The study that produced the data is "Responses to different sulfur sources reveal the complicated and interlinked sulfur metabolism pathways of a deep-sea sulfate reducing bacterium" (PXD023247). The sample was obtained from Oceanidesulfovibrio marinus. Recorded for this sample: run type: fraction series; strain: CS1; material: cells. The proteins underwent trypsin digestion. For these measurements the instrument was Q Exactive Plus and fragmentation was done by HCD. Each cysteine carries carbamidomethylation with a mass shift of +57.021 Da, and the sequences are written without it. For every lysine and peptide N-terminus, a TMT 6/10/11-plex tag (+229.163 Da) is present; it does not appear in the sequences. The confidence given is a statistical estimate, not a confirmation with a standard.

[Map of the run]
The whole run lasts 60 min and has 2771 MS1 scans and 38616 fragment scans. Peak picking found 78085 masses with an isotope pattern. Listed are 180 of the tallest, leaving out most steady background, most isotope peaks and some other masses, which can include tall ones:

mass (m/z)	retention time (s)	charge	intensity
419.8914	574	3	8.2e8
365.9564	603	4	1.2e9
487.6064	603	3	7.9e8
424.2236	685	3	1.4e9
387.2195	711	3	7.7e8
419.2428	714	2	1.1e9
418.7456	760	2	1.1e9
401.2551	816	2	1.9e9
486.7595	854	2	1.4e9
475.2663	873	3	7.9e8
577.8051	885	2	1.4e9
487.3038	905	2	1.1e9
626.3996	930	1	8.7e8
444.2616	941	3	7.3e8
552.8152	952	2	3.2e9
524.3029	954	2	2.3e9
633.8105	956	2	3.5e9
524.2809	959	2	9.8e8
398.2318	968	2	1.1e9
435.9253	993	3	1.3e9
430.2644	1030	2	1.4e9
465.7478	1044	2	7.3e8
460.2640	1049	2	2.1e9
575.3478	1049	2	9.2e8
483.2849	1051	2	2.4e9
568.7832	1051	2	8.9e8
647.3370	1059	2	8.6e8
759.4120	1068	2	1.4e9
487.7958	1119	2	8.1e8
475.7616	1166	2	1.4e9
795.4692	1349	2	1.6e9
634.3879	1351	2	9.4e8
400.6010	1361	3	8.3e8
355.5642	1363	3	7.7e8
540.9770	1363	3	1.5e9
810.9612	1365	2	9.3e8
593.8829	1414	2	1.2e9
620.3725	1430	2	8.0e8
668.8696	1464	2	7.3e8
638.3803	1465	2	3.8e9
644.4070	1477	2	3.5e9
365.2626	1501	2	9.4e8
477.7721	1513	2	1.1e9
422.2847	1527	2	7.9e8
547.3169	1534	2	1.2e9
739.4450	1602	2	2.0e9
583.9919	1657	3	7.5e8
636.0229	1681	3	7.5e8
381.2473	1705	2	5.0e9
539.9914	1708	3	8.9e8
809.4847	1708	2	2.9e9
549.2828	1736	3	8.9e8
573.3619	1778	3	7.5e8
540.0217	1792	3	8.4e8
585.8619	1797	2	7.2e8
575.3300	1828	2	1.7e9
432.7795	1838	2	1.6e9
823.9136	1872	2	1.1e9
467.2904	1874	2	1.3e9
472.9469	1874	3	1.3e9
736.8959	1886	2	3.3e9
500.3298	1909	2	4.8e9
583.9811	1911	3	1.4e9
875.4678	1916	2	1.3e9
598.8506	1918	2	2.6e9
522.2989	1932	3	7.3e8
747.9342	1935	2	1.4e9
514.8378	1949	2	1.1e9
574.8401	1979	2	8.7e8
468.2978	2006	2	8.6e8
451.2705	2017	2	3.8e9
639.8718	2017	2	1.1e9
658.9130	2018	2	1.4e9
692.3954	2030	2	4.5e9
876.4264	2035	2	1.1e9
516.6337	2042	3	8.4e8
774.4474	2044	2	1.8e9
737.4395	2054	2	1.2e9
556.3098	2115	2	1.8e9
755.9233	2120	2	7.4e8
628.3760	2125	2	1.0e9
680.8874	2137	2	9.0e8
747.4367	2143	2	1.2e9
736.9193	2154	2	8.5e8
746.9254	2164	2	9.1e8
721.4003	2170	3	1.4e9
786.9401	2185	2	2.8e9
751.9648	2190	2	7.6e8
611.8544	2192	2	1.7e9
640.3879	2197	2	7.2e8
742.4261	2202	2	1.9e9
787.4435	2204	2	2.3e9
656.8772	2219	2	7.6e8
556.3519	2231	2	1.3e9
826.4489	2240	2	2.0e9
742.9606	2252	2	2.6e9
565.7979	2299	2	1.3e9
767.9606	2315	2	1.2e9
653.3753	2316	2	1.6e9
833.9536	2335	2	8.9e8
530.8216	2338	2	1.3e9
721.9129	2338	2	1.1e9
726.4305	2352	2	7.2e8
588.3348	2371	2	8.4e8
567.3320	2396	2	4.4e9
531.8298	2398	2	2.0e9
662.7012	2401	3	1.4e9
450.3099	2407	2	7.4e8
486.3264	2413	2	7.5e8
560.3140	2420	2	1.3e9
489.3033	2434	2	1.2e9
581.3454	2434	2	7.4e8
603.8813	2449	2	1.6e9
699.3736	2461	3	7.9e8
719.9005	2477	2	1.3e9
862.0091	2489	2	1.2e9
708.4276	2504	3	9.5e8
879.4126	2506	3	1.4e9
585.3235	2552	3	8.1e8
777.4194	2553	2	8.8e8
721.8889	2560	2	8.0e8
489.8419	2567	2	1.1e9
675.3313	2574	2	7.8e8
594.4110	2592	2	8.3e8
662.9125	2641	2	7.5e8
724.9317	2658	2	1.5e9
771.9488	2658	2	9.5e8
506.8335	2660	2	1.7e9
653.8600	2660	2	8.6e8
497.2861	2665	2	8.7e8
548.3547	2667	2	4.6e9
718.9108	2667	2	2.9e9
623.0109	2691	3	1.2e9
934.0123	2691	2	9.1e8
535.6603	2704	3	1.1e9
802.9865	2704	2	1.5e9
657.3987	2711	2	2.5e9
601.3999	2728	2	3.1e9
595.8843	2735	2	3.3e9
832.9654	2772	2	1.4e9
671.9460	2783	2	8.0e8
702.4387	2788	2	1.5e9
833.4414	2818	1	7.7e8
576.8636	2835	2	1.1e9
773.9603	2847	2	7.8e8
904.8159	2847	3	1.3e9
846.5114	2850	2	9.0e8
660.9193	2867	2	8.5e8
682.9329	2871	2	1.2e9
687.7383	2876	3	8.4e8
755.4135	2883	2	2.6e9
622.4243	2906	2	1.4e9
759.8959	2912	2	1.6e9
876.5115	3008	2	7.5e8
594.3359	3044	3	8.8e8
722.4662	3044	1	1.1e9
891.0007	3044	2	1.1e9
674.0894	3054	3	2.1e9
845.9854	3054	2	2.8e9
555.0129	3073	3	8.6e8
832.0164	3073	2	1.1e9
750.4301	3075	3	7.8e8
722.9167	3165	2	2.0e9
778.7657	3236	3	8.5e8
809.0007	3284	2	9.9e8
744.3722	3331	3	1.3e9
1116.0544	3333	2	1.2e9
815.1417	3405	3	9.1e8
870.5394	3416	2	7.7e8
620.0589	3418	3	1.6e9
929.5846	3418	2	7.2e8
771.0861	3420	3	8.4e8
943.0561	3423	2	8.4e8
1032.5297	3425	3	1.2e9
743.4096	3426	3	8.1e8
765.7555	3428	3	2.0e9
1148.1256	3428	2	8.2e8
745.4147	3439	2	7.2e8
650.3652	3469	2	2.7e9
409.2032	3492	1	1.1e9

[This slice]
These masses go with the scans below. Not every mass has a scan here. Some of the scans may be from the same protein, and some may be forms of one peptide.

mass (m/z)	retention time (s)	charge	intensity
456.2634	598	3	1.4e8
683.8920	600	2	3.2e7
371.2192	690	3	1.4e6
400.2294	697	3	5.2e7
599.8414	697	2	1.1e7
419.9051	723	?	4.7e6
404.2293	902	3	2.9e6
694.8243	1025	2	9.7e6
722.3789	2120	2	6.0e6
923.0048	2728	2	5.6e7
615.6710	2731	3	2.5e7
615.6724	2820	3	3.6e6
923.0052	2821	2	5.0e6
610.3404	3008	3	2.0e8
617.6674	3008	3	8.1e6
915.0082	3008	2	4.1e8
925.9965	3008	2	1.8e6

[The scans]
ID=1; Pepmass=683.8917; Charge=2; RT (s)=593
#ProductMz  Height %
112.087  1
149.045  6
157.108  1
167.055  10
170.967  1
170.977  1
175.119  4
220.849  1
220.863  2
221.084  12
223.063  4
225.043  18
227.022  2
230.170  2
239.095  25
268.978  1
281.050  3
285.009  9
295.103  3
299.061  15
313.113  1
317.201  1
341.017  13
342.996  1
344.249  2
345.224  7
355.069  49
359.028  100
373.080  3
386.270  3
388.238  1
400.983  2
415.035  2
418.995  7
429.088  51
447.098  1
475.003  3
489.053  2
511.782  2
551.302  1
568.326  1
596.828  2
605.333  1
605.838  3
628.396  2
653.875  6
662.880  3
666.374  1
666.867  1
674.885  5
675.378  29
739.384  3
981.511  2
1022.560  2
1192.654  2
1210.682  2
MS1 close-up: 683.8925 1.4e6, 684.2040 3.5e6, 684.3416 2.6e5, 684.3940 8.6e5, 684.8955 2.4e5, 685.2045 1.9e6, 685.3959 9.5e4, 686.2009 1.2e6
Marked peaks: 112.087 imm R-17, 157.108 y1-18, 175.119 y1, 230.170 intact tag, 345.224 y3, 386.270 b1, 511.782 b7^2, 568.326 b8^2, 596.828 b9^2, 628.396 b3, 674.885 precursor-18^2, 675.378 precursor-17^2, 739.384 y7, 981.511 y9, 1022.560 b7, 1192.654 b9
Peptide: RIEAHGELGR
Est. probability: 90%

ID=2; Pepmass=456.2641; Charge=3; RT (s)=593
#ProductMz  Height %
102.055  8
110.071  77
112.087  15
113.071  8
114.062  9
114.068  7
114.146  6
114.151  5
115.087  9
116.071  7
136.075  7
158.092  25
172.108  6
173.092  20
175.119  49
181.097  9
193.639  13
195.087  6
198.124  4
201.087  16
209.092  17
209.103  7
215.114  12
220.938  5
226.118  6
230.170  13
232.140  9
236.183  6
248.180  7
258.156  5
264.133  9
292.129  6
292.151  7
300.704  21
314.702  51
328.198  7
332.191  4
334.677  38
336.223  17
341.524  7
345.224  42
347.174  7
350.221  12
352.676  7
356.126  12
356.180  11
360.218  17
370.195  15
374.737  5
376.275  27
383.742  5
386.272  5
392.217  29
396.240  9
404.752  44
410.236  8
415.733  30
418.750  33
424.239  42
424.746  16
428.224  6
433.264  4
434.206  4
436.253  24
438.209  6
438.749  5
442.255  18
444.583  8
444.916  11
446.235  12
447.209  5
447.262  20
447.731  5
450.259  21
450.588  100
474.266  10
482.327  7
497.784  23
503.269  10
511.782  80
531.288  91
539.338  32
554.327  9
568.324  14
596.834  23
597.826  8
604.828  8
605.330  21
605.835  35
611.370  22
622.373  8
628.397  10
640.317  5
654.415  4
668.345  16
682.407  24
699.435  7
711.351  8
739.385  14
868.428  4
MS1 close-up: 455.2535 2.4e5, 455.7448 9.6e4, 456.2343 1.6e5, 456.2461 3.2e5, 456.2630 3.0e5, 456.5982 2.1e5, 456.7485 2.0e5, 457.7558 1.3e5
Same neutral mass as scan 1, in a different charge state and at about the same time. The peaks in common include scan 1's b1, b3, b7^2, b8^2, b9^2, y1, y3 and y7.
Marked peaks: 102.055 imm E, 110.071 imm H, 112.087 imm R-17, 158.092 y1-17, 173.092 int(EA-28), 175.119 y1, 193.639 b1^2, 195.087 int(HG), 201.087 int(EA), 209.103 int(AH), 215.114 y2-17, 230.170 intact tag, 232.140 y2, 314.702 b3^2, 328.198 y3-17, 334.677 y6^2, 345.224 y3, 350.221 b4^2, 370.195 y7^2, 386.272 b1, 410.236 b5-17^2, 418.750 b5^2, 438.749 b6-17^2, 447.262 b6^2, 450.259 precursor-18^3, 450.588 precursor-17^3, 474.266 y4, 482.327 b2-17, 503.269 b7-17^2, 511.782 b7^2, 531.288 y5, 568.324 b8^2, 596.834 b9^2, 611.370 b3-17, 628.397 b3, 668.345 y6, 682.407 b4-17, 699.435 b4, 739.385 y7, 868.428 y8
Peptide: RIEAHGELGR
Est. probability: 99%

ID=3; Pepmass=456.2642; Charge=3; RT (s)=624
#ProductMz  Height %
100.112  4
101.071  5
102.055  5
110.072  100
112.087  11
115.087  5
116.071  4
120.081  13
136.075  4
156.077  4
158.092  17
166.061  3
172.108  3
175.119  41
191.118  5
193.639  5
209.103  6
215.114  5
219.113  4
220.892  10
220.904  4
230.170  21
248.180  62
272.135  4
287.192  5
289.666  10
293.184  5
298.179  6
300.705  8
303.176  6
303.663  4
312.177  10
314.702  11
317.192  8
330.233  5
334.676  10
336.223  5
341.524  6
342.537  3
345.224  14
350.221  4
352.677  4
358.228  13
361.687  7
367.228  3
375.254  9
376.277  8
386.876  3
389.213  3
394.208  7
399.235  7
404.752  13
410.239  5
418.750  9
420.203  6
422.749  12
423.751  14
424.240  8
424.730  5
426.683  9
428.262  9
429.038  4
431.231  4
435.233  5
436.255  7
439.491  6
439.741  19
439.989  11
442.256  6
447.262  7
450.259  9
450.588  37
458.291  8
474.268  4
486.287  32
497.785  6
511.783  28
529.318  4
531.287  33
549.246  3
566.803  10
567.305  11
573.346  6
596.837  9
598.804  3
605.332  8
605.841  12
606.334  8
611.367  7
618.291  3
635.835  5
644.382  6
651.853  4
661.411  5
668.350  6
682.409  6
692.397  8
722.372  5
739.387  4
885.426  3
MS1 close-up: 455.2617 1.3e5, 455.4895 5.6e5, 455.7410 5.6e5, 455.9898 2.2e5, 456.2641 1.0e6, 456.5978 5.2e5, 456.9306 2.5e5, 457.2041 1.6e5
Same precursor as scan 2. The peaks in common include that scan's b9^2, y1, y3, y4, y5, y6, y6^2 and y7.
Marked peaks: 102.055 imm E, 110.072 imm H, 112.087 imm R-17, 158.092 y1-17, 175.119 y1, 193.639 b1^2, 215.114 y2-17, 230.170 intact tag, 314.702 b3^2, 334.676 y6^2, 345.224 y3, 350.221 b4^2, 410.239 b5-17^2, 418.750 b5^2, 447.262 b6^2, 450.259 precursor-18^3, 450.588 precursor-17^3, 474.268 y4, 511.783 b7^2, 531.287 y5, 596.837 b9^2, 611.367 b3-17, 668.350 y6, 682.409 b4-17, 739.387 y7
Peptide: RIEAHGELGR
Est. probability: 99%

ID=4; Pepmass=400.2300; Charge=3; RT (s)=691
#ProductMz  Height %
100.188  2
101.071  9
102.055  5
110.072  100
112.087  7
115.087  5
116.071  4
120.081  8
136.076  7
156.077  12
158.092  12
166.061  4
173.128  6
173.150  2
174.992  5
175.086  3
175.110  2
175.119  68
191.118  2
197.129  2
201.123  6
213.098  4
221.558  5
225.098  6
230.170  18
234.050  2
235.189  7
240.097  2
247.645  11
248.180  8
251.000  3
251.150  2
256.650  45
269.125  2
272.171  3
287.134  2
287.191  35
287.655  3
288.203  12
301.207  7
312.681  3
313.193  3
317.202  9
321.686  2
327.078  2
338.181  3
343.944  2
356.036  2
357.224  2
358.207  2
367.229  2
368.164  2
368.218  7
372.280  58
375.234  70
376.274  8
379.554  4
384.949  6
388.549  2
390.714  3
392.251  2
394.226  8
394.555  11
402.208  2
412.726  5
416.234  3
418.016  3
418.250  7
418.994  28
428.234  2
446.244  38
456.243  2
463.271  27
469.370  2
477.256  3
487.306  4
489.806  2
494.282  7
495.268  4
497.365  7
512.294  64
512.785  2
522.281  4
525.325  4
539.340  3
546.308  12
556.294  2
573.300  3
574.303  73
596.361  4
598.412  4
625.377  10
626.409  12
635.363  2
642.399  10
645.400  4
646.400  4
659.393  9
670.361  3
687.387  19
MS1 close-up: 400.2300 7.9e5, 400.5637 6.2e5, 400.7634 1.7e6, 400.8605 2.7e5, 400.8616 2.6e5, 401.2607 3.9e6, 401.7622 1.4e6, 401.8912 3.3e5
Marked peaks: 101.071 imm Q, 102.055 imm E, 110.072 imm H, 112.087 imm R-17, 158.092 y1-17, 173.128 int(SL-28), 175.119 y1, 201.123 int(SL), 225.098 int(HS), 230.170 intact tag, 247.645 y4-18^2, 251.150 int(IH), 256.650 y4^2, 288.203 y2, 313.193 y5^2, 317.202 b1, 338.181 int(IHS), 357.224 y3-18, 358.207 y3-17, 368.218 y6-18^2, 375.234 y3, 394.226 precursor-18^3, 394.555 precursor-17^3, 412.726 b5^2, 418.250 a2, 428.234 b2-18, 446.244 b2, 456.243 b6^2, 494.282 y4-18, 495.268 y4-17, 512.294 y4, 512.785 b7^2, 546.308 a3, 556.294 b3-18, 574.303 b3, 625.377 y5, 659.393 a4, 670.361 b4-17, 687.387 b4
Peptide: SEQIHSLR
Est. probability: 99%

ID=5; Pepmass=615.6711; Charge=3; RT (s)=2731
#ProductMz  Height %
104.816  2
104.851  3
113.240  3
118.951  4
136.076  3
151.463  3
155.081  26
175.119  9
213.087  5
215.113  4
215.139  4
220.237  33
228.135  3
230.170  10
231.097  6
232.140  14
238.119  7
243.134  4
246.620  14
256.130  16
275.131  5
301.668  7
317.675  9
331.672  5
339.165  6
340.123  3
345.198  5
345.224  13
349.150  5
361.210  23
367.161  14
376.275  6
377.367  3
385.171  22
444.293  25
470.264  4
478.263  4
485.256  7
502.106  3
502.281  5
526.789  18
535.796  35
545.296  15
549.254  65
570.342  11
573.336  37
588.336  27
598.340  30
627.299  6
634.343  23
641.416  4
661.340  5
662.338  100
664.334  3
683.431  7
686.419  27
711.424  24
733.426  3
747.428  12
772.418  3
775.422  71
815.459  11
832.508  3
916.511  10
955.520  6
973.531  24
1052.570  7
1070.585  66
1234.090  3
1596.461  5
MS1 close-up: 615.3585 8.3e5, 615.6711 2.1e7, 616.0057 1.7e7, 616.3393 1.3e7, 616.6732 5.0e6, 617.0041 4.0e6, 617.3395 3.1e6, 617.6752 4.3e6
Marked peaks: 155.081 int(PG), 175.119 y1, 213.087 int(TE-18), 215.113 y2-17, 215.139 int(EI-28), 230.170 intact tag, 231.097 int(TE), 232.140 y2, 238.119 int(PGT-18), 243.134 int(EI), 256.130 int(PGT), 345.198 b1, 345.224 y3, 385.171 int(PGTE), 444.293 y4, 478.263 y9-18^2, 485.256 b3-64, 526.789 y10-18^2, 535.796 y10^2, 549.254 b3, 573.336 y5, 598.340 b4-64, 627.299 int(PGTEIE), 634.343 a4, 662.338 b4, 686.419 y6, 711.424 b5-64, 747.428 a5, 775.422 b5, 815.459 y7, 916.511 y8, 955.520 y9-18, 973.531 y9, 1052.570 y10-18, 1070.585 y10
Peptide: DM(ox)GLIPGTEIEVIGR
Est. probability: 99%

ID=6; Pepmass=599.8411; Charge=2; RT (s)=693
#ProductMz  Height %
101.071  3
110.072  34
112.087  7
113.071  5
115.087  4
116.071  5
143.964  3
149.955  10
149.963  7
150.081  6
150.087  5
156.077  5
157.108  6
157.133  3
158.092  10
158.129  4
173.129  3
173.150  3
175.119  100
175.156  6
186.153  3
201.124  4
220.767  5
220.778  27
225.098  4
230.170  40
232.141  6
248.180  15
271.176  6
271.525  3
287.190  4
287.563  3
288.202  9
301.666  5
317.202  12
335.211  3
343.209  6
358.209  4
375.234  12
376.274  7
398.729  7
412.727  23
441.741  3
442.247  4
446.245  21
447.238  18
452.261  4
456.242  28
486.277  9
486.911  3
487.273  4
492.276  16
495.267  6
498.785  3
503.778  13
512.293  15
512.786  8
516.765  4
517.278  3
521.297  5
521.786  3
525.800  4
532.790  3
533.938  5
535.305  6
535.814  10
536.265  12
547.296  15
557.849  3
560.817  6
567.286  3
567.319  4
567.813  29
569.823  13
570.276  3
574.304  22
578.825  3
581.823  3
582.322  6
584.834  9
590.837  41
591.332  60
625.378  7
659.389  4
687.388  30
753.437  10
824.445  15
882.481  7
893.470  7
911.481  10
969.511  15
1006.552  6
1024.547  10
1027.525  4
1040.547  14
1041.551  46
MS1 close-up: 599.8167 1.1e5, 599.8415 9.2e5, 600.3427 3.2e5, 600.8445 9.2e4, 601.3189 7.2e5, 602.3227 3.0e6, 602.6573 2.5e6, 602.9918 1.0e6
The same neutral mass as scan 4, at another charge and at about the same time. The peaks in common include that scan's b5^2, b6^2, b7^2, y1, y2, y3, y4 and y5.
Marked peaks: 101.071 imm Q, 110.072 imm H, 112.087 imm R-17, 157.108 y1-18, 158.092 y1-17, 173.129 int(SL-28), 175.119 y1, 201.124 int(SL), 225.098 int(HS), 230.170 intact tag, 271.176 y2-17, 288.202 y2, 317.202 b1, 358.209 y3-17, 375.234 y3, 412.727 b5^2, 441.741 y7^2, 446.245 b2, 447.238 b6-18^2, 456.242 b6^2, 495.267 y4-17, 503.778 b7-18^2, 512.293 y4, 512.786 b7^2, 574.304 b3, 590.837 precursor-18^2, 591.332 precursor-17^2, 625.378 y5, 659.389 a4, 687.388 b4, 753.437 y6, 824.445 b5, 882.481 y7, 893.470 b6-18, 911.481 b6, 1006.552 b7-18
Peptide: SEQIHSLR
Est. probability: 99%

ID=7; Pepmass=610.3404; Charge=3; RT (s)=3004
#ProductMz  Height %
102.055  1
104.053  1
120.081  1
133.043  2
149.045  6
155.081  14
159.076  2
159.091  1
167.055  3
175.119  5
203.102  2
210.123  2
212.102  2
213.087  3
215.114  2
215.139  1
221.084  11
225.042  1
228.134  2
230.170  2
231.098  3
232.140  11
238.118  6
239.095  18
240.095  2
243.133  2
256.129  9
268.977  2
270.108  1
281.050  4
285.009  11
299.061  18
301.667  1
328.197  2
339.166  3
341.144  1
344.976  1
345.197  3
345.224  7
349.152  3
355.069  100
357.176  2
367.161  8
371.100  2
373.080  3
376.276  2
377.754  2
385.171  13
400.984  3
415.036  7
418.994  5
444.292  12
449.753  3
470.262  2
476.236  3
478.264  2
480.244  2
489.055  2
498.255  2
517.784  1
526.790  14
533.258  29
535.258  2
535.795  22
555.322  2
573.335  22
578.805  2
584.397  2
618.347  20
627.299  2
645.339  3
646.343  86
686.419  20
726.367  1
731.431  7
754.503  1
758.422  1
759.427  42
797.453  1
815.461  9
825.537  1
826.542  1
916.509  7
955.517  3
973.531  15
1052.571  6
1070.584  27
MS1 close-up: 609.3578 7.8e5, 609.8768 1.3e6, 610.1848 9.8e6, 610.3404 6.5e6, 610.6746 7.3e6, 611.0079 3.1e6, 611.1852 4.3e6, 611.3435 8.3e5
Against scan 5, the neutral mass is about 15.99 Da lighter. Shared peaks include that scan's y4, y5, y6, y7, y8, y9, y10 and y10^2. Moved by the same mass: that scan's b3 to 533.258, b4 to 646.343, b5 to 759.427.
Marked peaks: 102.055 imm E, 104.053 imm M, 155.081 int(PG), 159.076 int(GT), 175.119 y1, 203.102 int(TE-28), 213.087 int(TE-18), 215.114 y2-17, 215.139 int(EI-28), 230.170 intact tag, 231.098 int(TE), 232.140 y2, 238.118 int(PGT-18), 243.133 int(EI), 256.129 int(PGT), 328.197 y3-17, 345.197 b1, 345.224 y3, 385.171 int(PGTE), 444.292 y4, 449.753 y8-18^2, 476.236 b2, 478.264 y9-18^2, 498.255 int(PGTEI), 526.790 y10-18^2, 533.258 b3, 535.795 y10^2, 555.322 y5-18, 573.335 y5, 618.347 a4, 627.299 int(PGTEIE), 646.343 b4, 686.419 y6, 731.431 a5, 759.427 b5, 797.453 y7-18, 815.461 y7, 916.509 y8, 955.517 y9-18, 973.531 y9, 1052.571 y10-18, 1070.584 y10
Peptide: DMGLIPGTEIEVIGR
Est. probability: 99%

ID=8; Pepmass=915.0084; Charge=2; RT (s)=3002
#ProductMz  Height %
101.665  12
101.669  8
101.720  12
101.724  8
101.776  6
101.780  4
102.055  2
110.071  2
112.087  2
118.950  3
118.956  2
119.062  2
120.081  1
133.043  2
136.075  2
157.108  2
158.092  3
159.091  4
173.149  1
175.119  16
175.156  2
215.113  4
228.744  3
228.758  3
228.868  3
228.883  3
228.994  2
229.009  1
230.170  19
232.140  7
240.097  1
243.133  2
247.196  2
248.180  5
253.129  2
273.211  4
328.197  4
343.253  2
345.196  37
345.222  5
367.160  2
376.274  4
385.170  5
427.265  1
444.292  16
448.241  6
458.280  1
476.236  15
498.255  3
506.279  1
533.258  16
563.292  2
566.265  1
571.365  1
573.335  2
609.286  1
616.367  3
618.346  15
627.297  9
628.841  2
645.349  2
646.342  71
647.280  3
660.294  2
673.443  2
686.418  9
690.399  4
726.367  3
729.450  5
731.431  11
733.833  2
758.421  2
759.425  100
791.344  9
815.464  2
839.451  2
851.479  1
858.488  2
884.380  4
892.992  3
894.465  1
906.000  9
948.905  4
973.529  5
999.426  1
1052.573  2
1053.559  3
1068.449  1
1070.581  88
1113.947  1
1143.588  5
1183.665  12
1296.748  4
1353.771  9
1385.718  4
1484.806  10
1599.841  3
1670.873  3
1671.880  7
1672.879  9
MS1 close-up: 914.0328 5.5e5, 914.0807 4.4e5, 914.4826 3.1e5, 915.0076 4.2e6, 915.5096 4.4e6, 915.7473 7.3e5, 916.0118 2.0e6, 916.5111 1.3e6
The same neutral mass as scan 7, in a different charge state and at about the same time. Recurring here: scan 7's y2, y3, y4, y5, y6, y7, y9 and y10.
Marked peaks: 102.055 imm E, 112.087 imm R-17, 157.108 y1-18, 158.092 y1-17, 175.119 y1, 215.113 y2-17, 230.170 intact tag, 232.140 y2, 243.133 int(EI), 328.197 y3-17, 345.196 b1, 345.222 y3, 385.170 int(PGTE), 427.265 y4-17, 444.292 y4, 448.241 a2, 476.236 b2, 498.255 int(PGTEI), 533.258 b3, 573.335 y5, 618.346 a4, 627.297 int(PGTEIE), 646.342 b4, 686.418 y6, 731.431 a5, 759.425 b5, 815.464 y7, 906.000 precursor-18^2, 973.529 y9, 1052.573 y10-18, 1053.559 y10-17, 1070.581 y10, 1143.588 b9, 1183.665 y11, 1296.748 y12, 1353.771 y13, 1385.718 b11
Peptide: DMGLIPGTEIEVIGR
Est. probability: 99%

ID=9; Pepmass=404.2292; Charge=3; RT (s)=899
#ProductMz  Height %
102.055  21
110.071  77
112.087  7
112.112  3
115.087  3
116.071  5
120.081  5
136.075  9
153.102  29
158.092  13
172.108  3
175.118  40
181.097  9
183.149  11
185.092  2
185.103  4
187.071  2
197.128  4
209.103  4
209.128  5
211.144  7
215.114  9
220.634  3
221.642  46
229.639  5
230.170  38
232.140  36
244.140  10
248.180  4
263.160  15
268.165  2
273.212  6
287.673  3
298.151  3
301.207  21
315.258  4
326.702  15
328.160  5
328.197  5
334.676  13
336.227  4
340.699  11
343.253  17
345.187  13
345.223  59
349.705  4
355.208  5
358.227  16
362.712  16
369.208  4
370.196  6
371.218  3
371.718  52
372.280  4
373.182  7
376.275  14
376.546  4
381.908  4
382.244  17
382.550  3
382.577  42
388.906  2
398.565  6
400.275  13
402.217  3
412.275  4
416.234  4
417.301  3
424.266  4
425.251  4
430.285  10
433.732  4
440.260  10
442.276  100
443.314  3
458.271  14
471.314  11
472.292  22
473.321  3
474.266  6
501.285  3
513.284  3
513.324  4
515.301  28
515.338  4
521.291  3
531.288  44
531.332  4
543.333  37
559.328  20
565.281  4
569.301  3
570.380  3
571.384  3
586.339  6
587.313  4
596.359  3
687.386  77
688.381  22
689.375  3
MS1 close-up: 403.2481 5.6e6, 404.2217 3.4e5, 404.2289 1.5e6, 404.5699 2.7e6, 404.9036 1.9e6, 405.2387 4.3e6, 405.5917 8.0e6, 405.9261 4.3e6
Relative to scan 1, this peptide measures about 156.10 Da lighter. The peaks in common include that scan's y1 and y3. Shifted by that mass, divided by the ion's charge: that scan's b3 to 472.292 (b2 here), b7^2 to 433.732 (b6^2 here).
Marked peaks: 102.055 imm E, 110.071 imm H, 112.087 imm R-17, 158.092 y1-17, 175.118 y1, 215.114 y2-17, 230.170 intact tag, 232.140 y2, 315.258 a1, 328.197 y3-17, 334.676 y6^2, 340.699 b4^2, 343.253 b1, 345.223 y3, 369.208 b5^2, 370.196 y7^2, 433.732 b6^2, 472.292 b2, 474.266 y4, 515.338 a3, 531.288 y5, 543.333 b3
Peptide: IEAHGELGR
Est. probability: 99%

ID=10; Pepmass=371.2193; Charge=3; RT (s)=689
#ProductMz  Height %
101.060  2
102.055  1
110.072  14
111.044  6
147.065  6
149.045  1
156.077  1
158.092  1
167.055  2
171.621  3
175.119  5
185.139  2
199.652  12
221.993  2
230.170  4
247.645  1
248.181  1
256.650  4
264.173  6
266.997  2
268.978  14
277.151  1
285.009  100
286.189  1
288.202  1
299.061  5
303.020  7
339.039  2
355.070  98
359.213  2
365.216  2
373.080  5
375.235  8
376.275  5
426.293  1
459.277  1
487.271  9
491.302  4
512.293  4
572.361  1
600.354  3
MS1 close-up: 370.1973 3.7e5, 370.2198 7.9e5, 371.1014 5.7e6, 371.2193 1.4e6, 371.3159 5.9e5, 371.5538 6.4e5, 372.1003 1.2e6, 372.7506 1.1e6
Relative to scan 6, the neutral mass is about 87.03 Da lighter. Recurring here: scan 6's y1, y2, y3 and y4. Moved by the same mass: that scan's b2 to 359.213 (b1 here), b3 to 487.271 (b2 here), b4 to 600.354 (b3 here).
Marked peaks: 102.055 imm E, 110.072 imm H, 158.092 y1-17, 175.119 y1, 230.170 intact tag, 247.645 y4-18^2, 256.650 y4^2, 288.202 y2, 359.213 b1, 365.216 precursor-18^3, 375.235 y3, 459.277 a2, 487.271 b2, 512.293 y4, 572.361 a3, 600.354 b3
Peptide: EQIHSLR
Est. probability: 90%

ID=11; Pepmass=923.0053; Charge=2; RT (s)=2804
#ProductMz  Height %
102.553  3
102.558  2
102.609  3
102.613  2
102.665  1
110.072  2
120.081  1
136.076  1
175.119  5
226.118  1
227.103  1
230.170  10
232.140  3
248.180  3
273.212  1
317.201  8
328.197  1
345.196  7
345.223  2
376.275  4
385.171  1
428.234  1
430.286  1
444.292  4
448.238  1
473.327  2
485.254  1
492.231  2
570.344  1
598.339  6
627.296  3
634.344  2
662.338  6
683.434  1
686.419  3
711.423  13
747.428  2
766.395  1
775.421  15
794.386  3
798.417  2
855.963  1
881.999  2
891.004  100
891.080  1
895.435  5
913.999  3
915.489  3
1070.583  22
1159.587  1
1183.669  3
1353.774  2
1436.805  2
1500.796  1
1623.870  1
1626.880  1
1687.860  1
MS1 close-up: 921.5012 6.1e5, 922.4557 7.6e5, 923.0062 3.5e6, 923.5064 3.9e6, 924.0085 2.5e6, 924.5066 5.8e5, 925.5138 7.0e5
Same neutral mass as scan 5, at another charge. Recurring here: scan 5's b4, b5, y1, y2, y3, y4, y6 and y10.
Marked peaks: 175.119 y1, 230.170 intact tag, 232.140 y2, 317.201 a1, 328.197 y3-17, 345.196 b1, 345.223 y3, 385.171 int(PGTE), 428.234 b2-64, 444.292 y4, 485.254 b3-64, 492.231 b2, 598.339 b4-64, 627.296 int(PGTEIE), 634.344 a4, 662.338 b4, 686.419 y6, 711.423 b5-64, 747.428 a5, 775.421 b5, 891.004 precursor-64^2, 913.999 precursor-18^2, 1070.583 y10, 1159.587 b9, 1183.669 y11, 1353.774 y13, 1436.805 y14-64
Peptide: DM(ox)GLIPGTEIEVIGR
Est. probability: 99%

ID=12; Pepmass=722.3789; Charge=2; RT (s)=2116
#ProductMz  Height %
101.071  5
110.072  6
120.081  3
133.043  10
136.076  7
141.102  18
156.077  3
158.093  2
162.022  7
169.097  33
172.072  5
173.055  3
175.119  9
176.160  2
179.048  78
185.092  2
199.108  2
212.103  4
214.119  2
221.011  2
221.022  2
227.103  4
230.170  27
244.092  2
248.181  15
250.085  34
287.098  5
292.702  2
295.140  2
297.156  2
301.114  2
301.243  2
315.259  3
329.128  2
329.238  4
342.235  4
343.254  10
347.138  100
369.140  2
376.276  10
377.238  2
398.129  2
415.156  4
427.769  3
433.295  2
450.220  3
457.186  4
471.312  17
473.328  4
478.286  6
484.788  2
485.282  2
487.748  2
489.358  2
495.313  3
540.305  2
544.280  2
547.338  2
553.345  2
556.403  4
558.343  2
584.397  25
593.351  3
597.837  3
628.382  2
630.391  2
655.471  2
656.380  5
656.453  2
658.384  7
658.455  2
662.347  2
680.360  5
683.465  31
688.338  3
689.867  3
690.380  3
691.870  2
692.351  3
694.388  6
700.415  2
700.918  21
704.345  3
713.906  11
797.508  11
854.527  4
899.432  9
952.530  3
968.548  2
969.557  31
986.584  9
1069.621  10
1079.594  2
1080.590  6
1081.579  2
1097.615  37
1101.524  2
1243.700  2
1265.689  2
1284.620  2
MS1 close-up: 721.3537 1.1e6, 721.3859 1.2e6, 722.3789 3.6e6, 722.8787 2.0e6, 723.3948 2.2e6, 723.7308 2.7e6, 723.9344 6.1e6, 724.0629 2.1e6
Marked peaks: 101.071 imm Q, 133.043 imm C(cam), 141.102 int(PA-28), 169.097 int(PA), 172.072 int(NG), 173.055 int(GD), 179.048 y1, 214.119 int(VN), 230.170 intact tag, 244.092 int(DQ), 250.085 y2, 287.098 int(NGD), 297.156 int(QPA), 301.114 int(GDQ), 315.259 a1, 329.128 y3-18, 343.254 b1, 347.138 y3, 415.156 int(NGDQ), 457.186 y4-18, 471.312 b2, 556.403 a3, 584.397 b3, 655.471 a4, 683.465 b4, 797.508 b5, 854.527 b6, 952.530 b7-17, 969.557 b7, 1069.621 a8, 1079.594 b8-18, 1080.590 b8-17, 1097.615 b8
Peptide: LQLVNGDQPAC
Est. probability: 99%

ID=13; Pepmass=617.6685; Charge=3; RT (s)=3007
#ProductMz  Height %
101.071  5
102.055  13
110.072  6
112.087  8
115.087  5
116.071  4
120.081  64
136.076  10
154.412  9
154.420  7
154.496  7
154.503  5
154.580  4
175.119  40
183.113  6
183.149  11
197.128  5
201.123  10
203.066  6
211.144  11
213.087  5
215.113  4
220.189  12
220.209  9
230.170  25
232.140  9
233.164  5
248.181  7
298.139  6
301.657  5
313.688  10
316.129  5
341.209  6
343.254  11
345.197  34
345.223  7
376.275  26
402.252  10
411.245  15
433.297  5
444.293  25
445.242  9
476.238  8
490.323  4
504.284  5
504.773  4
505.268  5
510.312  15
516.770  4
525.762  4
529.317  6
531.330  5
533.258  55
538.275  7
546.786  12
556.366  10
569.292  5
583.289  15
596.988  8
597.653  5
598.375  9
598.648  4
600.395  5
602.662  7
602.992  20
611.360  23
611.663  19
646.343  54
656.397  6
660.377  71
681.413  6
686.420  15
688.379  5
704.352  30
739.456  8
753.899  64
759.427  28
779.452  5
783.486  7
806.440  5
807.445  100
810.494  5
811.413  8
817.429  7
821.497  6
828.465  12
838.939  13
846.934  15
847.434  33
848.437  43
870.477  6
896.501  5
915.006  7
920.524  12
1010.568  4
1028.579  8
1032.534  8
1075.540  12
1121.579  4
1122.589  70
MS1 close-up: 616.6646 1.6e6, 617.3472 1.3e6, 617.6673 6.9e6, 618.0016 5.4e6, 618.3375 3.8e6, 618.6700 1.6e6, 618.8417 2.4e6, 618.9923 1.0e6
Compared with scan 8, the neutral mass is about 21.98 Da heavier. Shared peaks include scan 8's b3, b4, b5, y1, y2, y3, y4 and y6.
Marked peaks: 102.055 imm E, 112.087 imm R-17, 175.119 y1, 215.113 y2-17, 230.170 intact tag, 232.140 y2, 345.197 b1, 345.223 y3, 444.293 y4, 476.238 b2, 505.268 a3, 533.258 b3, 538.275 y10-17^2, 546.786 y10^2, 611.663 precursor-18^3, 646.343 b4, 686.420 y6, 688.379 y13^2, 753.899 y14^2, 759.427 b5, 1075.540 y10-17
Peptide: DMGLIPGTEIEVIGR and a sodium ion in place of a proton (+21.982 Da), position not fixed by the fragments
Est. probability: 90%

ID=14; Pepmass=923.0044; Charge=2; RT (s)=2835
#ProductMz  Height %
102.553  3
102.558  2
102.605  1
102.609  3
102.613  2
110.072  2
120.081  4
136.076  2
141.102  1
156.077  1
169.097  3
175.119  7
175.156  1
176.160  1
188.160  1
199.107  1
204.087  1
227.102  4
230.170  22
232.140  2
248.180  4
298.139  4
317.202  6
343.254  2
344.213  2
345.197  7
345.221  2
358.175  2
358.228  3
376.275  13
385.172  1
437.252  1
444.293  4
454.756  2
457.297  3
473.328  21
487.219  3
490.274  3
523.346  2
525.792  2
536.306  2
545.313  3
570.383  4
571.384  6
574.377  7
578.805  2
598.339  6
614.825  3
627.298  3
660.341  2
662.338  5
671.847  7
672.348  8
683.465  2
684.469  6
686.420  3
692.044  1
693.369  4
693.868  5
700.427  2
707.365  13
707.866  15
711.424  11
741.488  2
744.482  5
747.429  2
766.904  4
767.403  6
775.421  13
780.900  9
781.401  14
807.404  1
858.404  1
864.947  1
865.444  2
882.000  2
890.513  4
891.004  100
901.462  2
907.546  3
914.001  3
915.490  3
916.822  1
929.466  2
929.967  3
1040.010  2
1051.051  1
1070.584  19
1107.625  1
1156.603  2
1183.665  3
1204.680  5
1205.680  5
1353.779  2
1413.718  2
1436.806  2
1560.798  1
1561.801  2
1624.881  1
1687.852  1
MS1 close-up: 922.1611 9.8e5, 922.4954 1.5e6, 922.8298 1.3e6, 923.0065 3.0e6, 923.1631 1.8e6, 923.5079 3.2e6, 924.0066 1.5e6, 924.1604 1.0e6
Same precursor as scan 11. Shared peaks include scan 11's y1, y2, y3, y4, y6, y10, y11 and y13.
Marked peaks: 175.119 y1, 230.170 intact tag, 232.140 y2, 317.202 a1, 345.197 b1, 345.221 y3, 444.293 y4, 598.339 b4-64, 662.338 b4, 686.420 y6, 711.424 b5-64, 747.429 a5, 775.421 b5, 891.004 precursor-64^2, 914.001 precursor-18^2, 1070.584 y10, 1183.665 y11, 1353.779 y13, 1436.806 y14-64
Peptide: DM(ox)GLIPGTEIEVIGR
Est. probability: 90%

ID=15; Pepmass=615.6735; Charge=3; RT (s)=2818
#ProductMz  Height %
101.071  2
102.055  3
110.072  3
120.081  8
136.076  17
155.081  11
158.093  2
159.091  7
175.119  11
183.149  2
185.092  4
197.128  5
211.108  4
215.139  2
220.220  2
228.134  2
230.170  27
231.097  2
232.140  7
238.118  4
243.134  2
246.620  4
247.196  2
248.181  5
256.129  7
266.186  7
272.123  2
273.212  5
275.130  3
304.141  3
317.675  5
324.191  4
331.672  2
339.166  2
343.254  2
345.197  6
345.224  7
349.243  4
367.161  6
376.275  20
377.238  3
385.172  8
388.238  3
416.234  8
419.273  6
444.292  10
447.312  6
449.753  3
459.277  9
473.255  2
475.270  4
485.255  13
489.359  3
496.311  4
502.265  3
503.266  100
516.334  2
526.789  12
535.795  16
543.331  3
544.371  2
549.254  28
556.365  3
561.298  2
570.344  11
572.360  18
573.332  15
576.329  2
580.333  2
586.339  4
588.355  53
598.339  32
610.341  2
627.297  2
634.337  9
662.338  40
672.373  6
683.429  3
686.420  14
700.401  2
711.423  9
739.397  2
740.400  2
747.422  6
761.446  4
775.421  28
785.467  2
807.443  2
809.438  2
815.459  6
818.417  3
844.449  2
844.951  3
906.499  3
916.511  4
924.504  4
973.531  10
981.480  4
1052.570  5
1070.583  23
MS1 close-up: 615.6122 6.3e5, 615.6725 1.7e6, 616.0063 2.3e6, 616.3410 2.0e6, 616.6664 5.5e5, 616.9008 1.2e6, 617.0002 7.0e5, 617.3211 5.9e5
Same neutral mass as scan 11, in a different charge state and at about the same time. Recurring here: scan 11's b4, b5, y1, y2, y3, y4, y6 and y10.
Marked peaks: 102.055 imm E, 158.093 y1-17, 175.119 y1, 230.170 intact tag, 232.140 y2, 238.118 int(PGT-18), 256.129 int(PGT), 345.197 b1, 345.224 y3, 385.172 int(PGTE), 444.292 y4, 449.753 y8-18^2, 485.255 b3-64, 526.789 y10-18^2, 535.795 y10^2, 549.254 b3, 573.332 y5, 598.339 b4-64, 627.297 int(PGTEIE), 662.338 b4, 686.420 y6, 711.423 b5-64, 747.422 a5, 775.421 b5, 815.459 y7, 916.511 y8, 973.531 y9, 1052.570 y10-18, 1070.583 y10
Peptide: DM(ox)GLIPGTEIEVIGR
Est. probability: 99%

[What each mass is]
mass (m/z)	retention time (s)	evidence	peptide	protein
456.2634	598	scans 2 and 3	RIEAHGELGR	Ferrous iron transport protein A (A0A6P1ZES1)
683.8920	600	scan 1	RIEAHGELGR	Ferrous iron transport protein A (A0A6P1ZES1)
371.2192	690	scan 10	EQIHSLR	Ferrous iron transport protein A (A0A6P1ZES1)
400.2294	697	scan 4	SEQIHSLR	Ferrous iron transport protein A (A0A6P1ZES1)
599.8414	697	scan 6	SEQIHSLR	Ferrous iron transport protein A (A0A6P1ZES1)
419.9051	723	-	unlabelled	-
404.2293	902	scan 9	IEAHGELGR	Ferrous iron transport protein A (A0A6P1ZES1)
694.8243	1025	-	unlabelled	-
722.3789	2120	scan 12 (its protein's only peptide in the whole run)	LQLVNGDQPAC	Uncharacterized protein (A0ABX6NI07) (rests on one peptide)
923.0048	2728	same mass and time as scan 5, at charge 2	DM(ox)GLIPGTEIEVIGR	Ferrous iron transport protein A (A0A6P1ZES1)
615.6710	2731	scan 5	DM(ox)GLIPGTEIEVIGR	Ferrous iron transport protein A (A0A6P1ZES1)
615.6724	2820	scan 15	DM(ox)GLIPGTEIEVIGR	Ferrous iron transport protein A (A0A6P1ZES1)
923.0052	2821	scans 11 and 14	DM(ox)GLIPGTEIEVIGR	Ferrous iron transport protein A (A0A6P1ZES1)
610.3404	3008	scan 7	DMGLIPGTEIEVIGR	Ferrous iron transport protein A (A0A6P1ZES1)
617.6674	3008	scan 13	DMGLIPGTEIEVIGR with a sodium ion in place of a proton (+21.982 Da) (unlocalised)	Ferrous iron transport protein A (A0A6P1ZES1)
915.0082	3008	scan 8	DMGLIPGTEIEVIGR	Ferrous iron transport protein A (A0A6P1ZES1)
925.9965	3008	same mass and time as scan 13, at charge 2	DMGLIPGTEIEVIGR with a sodium ion in place of a proton (+21.982 Da); the site is not settled	Ferrous iron transport protein A (A0A6P1ZES1)

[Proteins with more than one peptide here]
- Scans 1, 2, 3, 4, 5, 6, 7, 8, 9, 10, 11, 13, 14 and 15: 5 peptides of Ferrous iron transport protein A (DQK91_19655, A0A6P1ZES1). These scans cover residues 2-9, 21-30 and 34-48 of its 83 residues.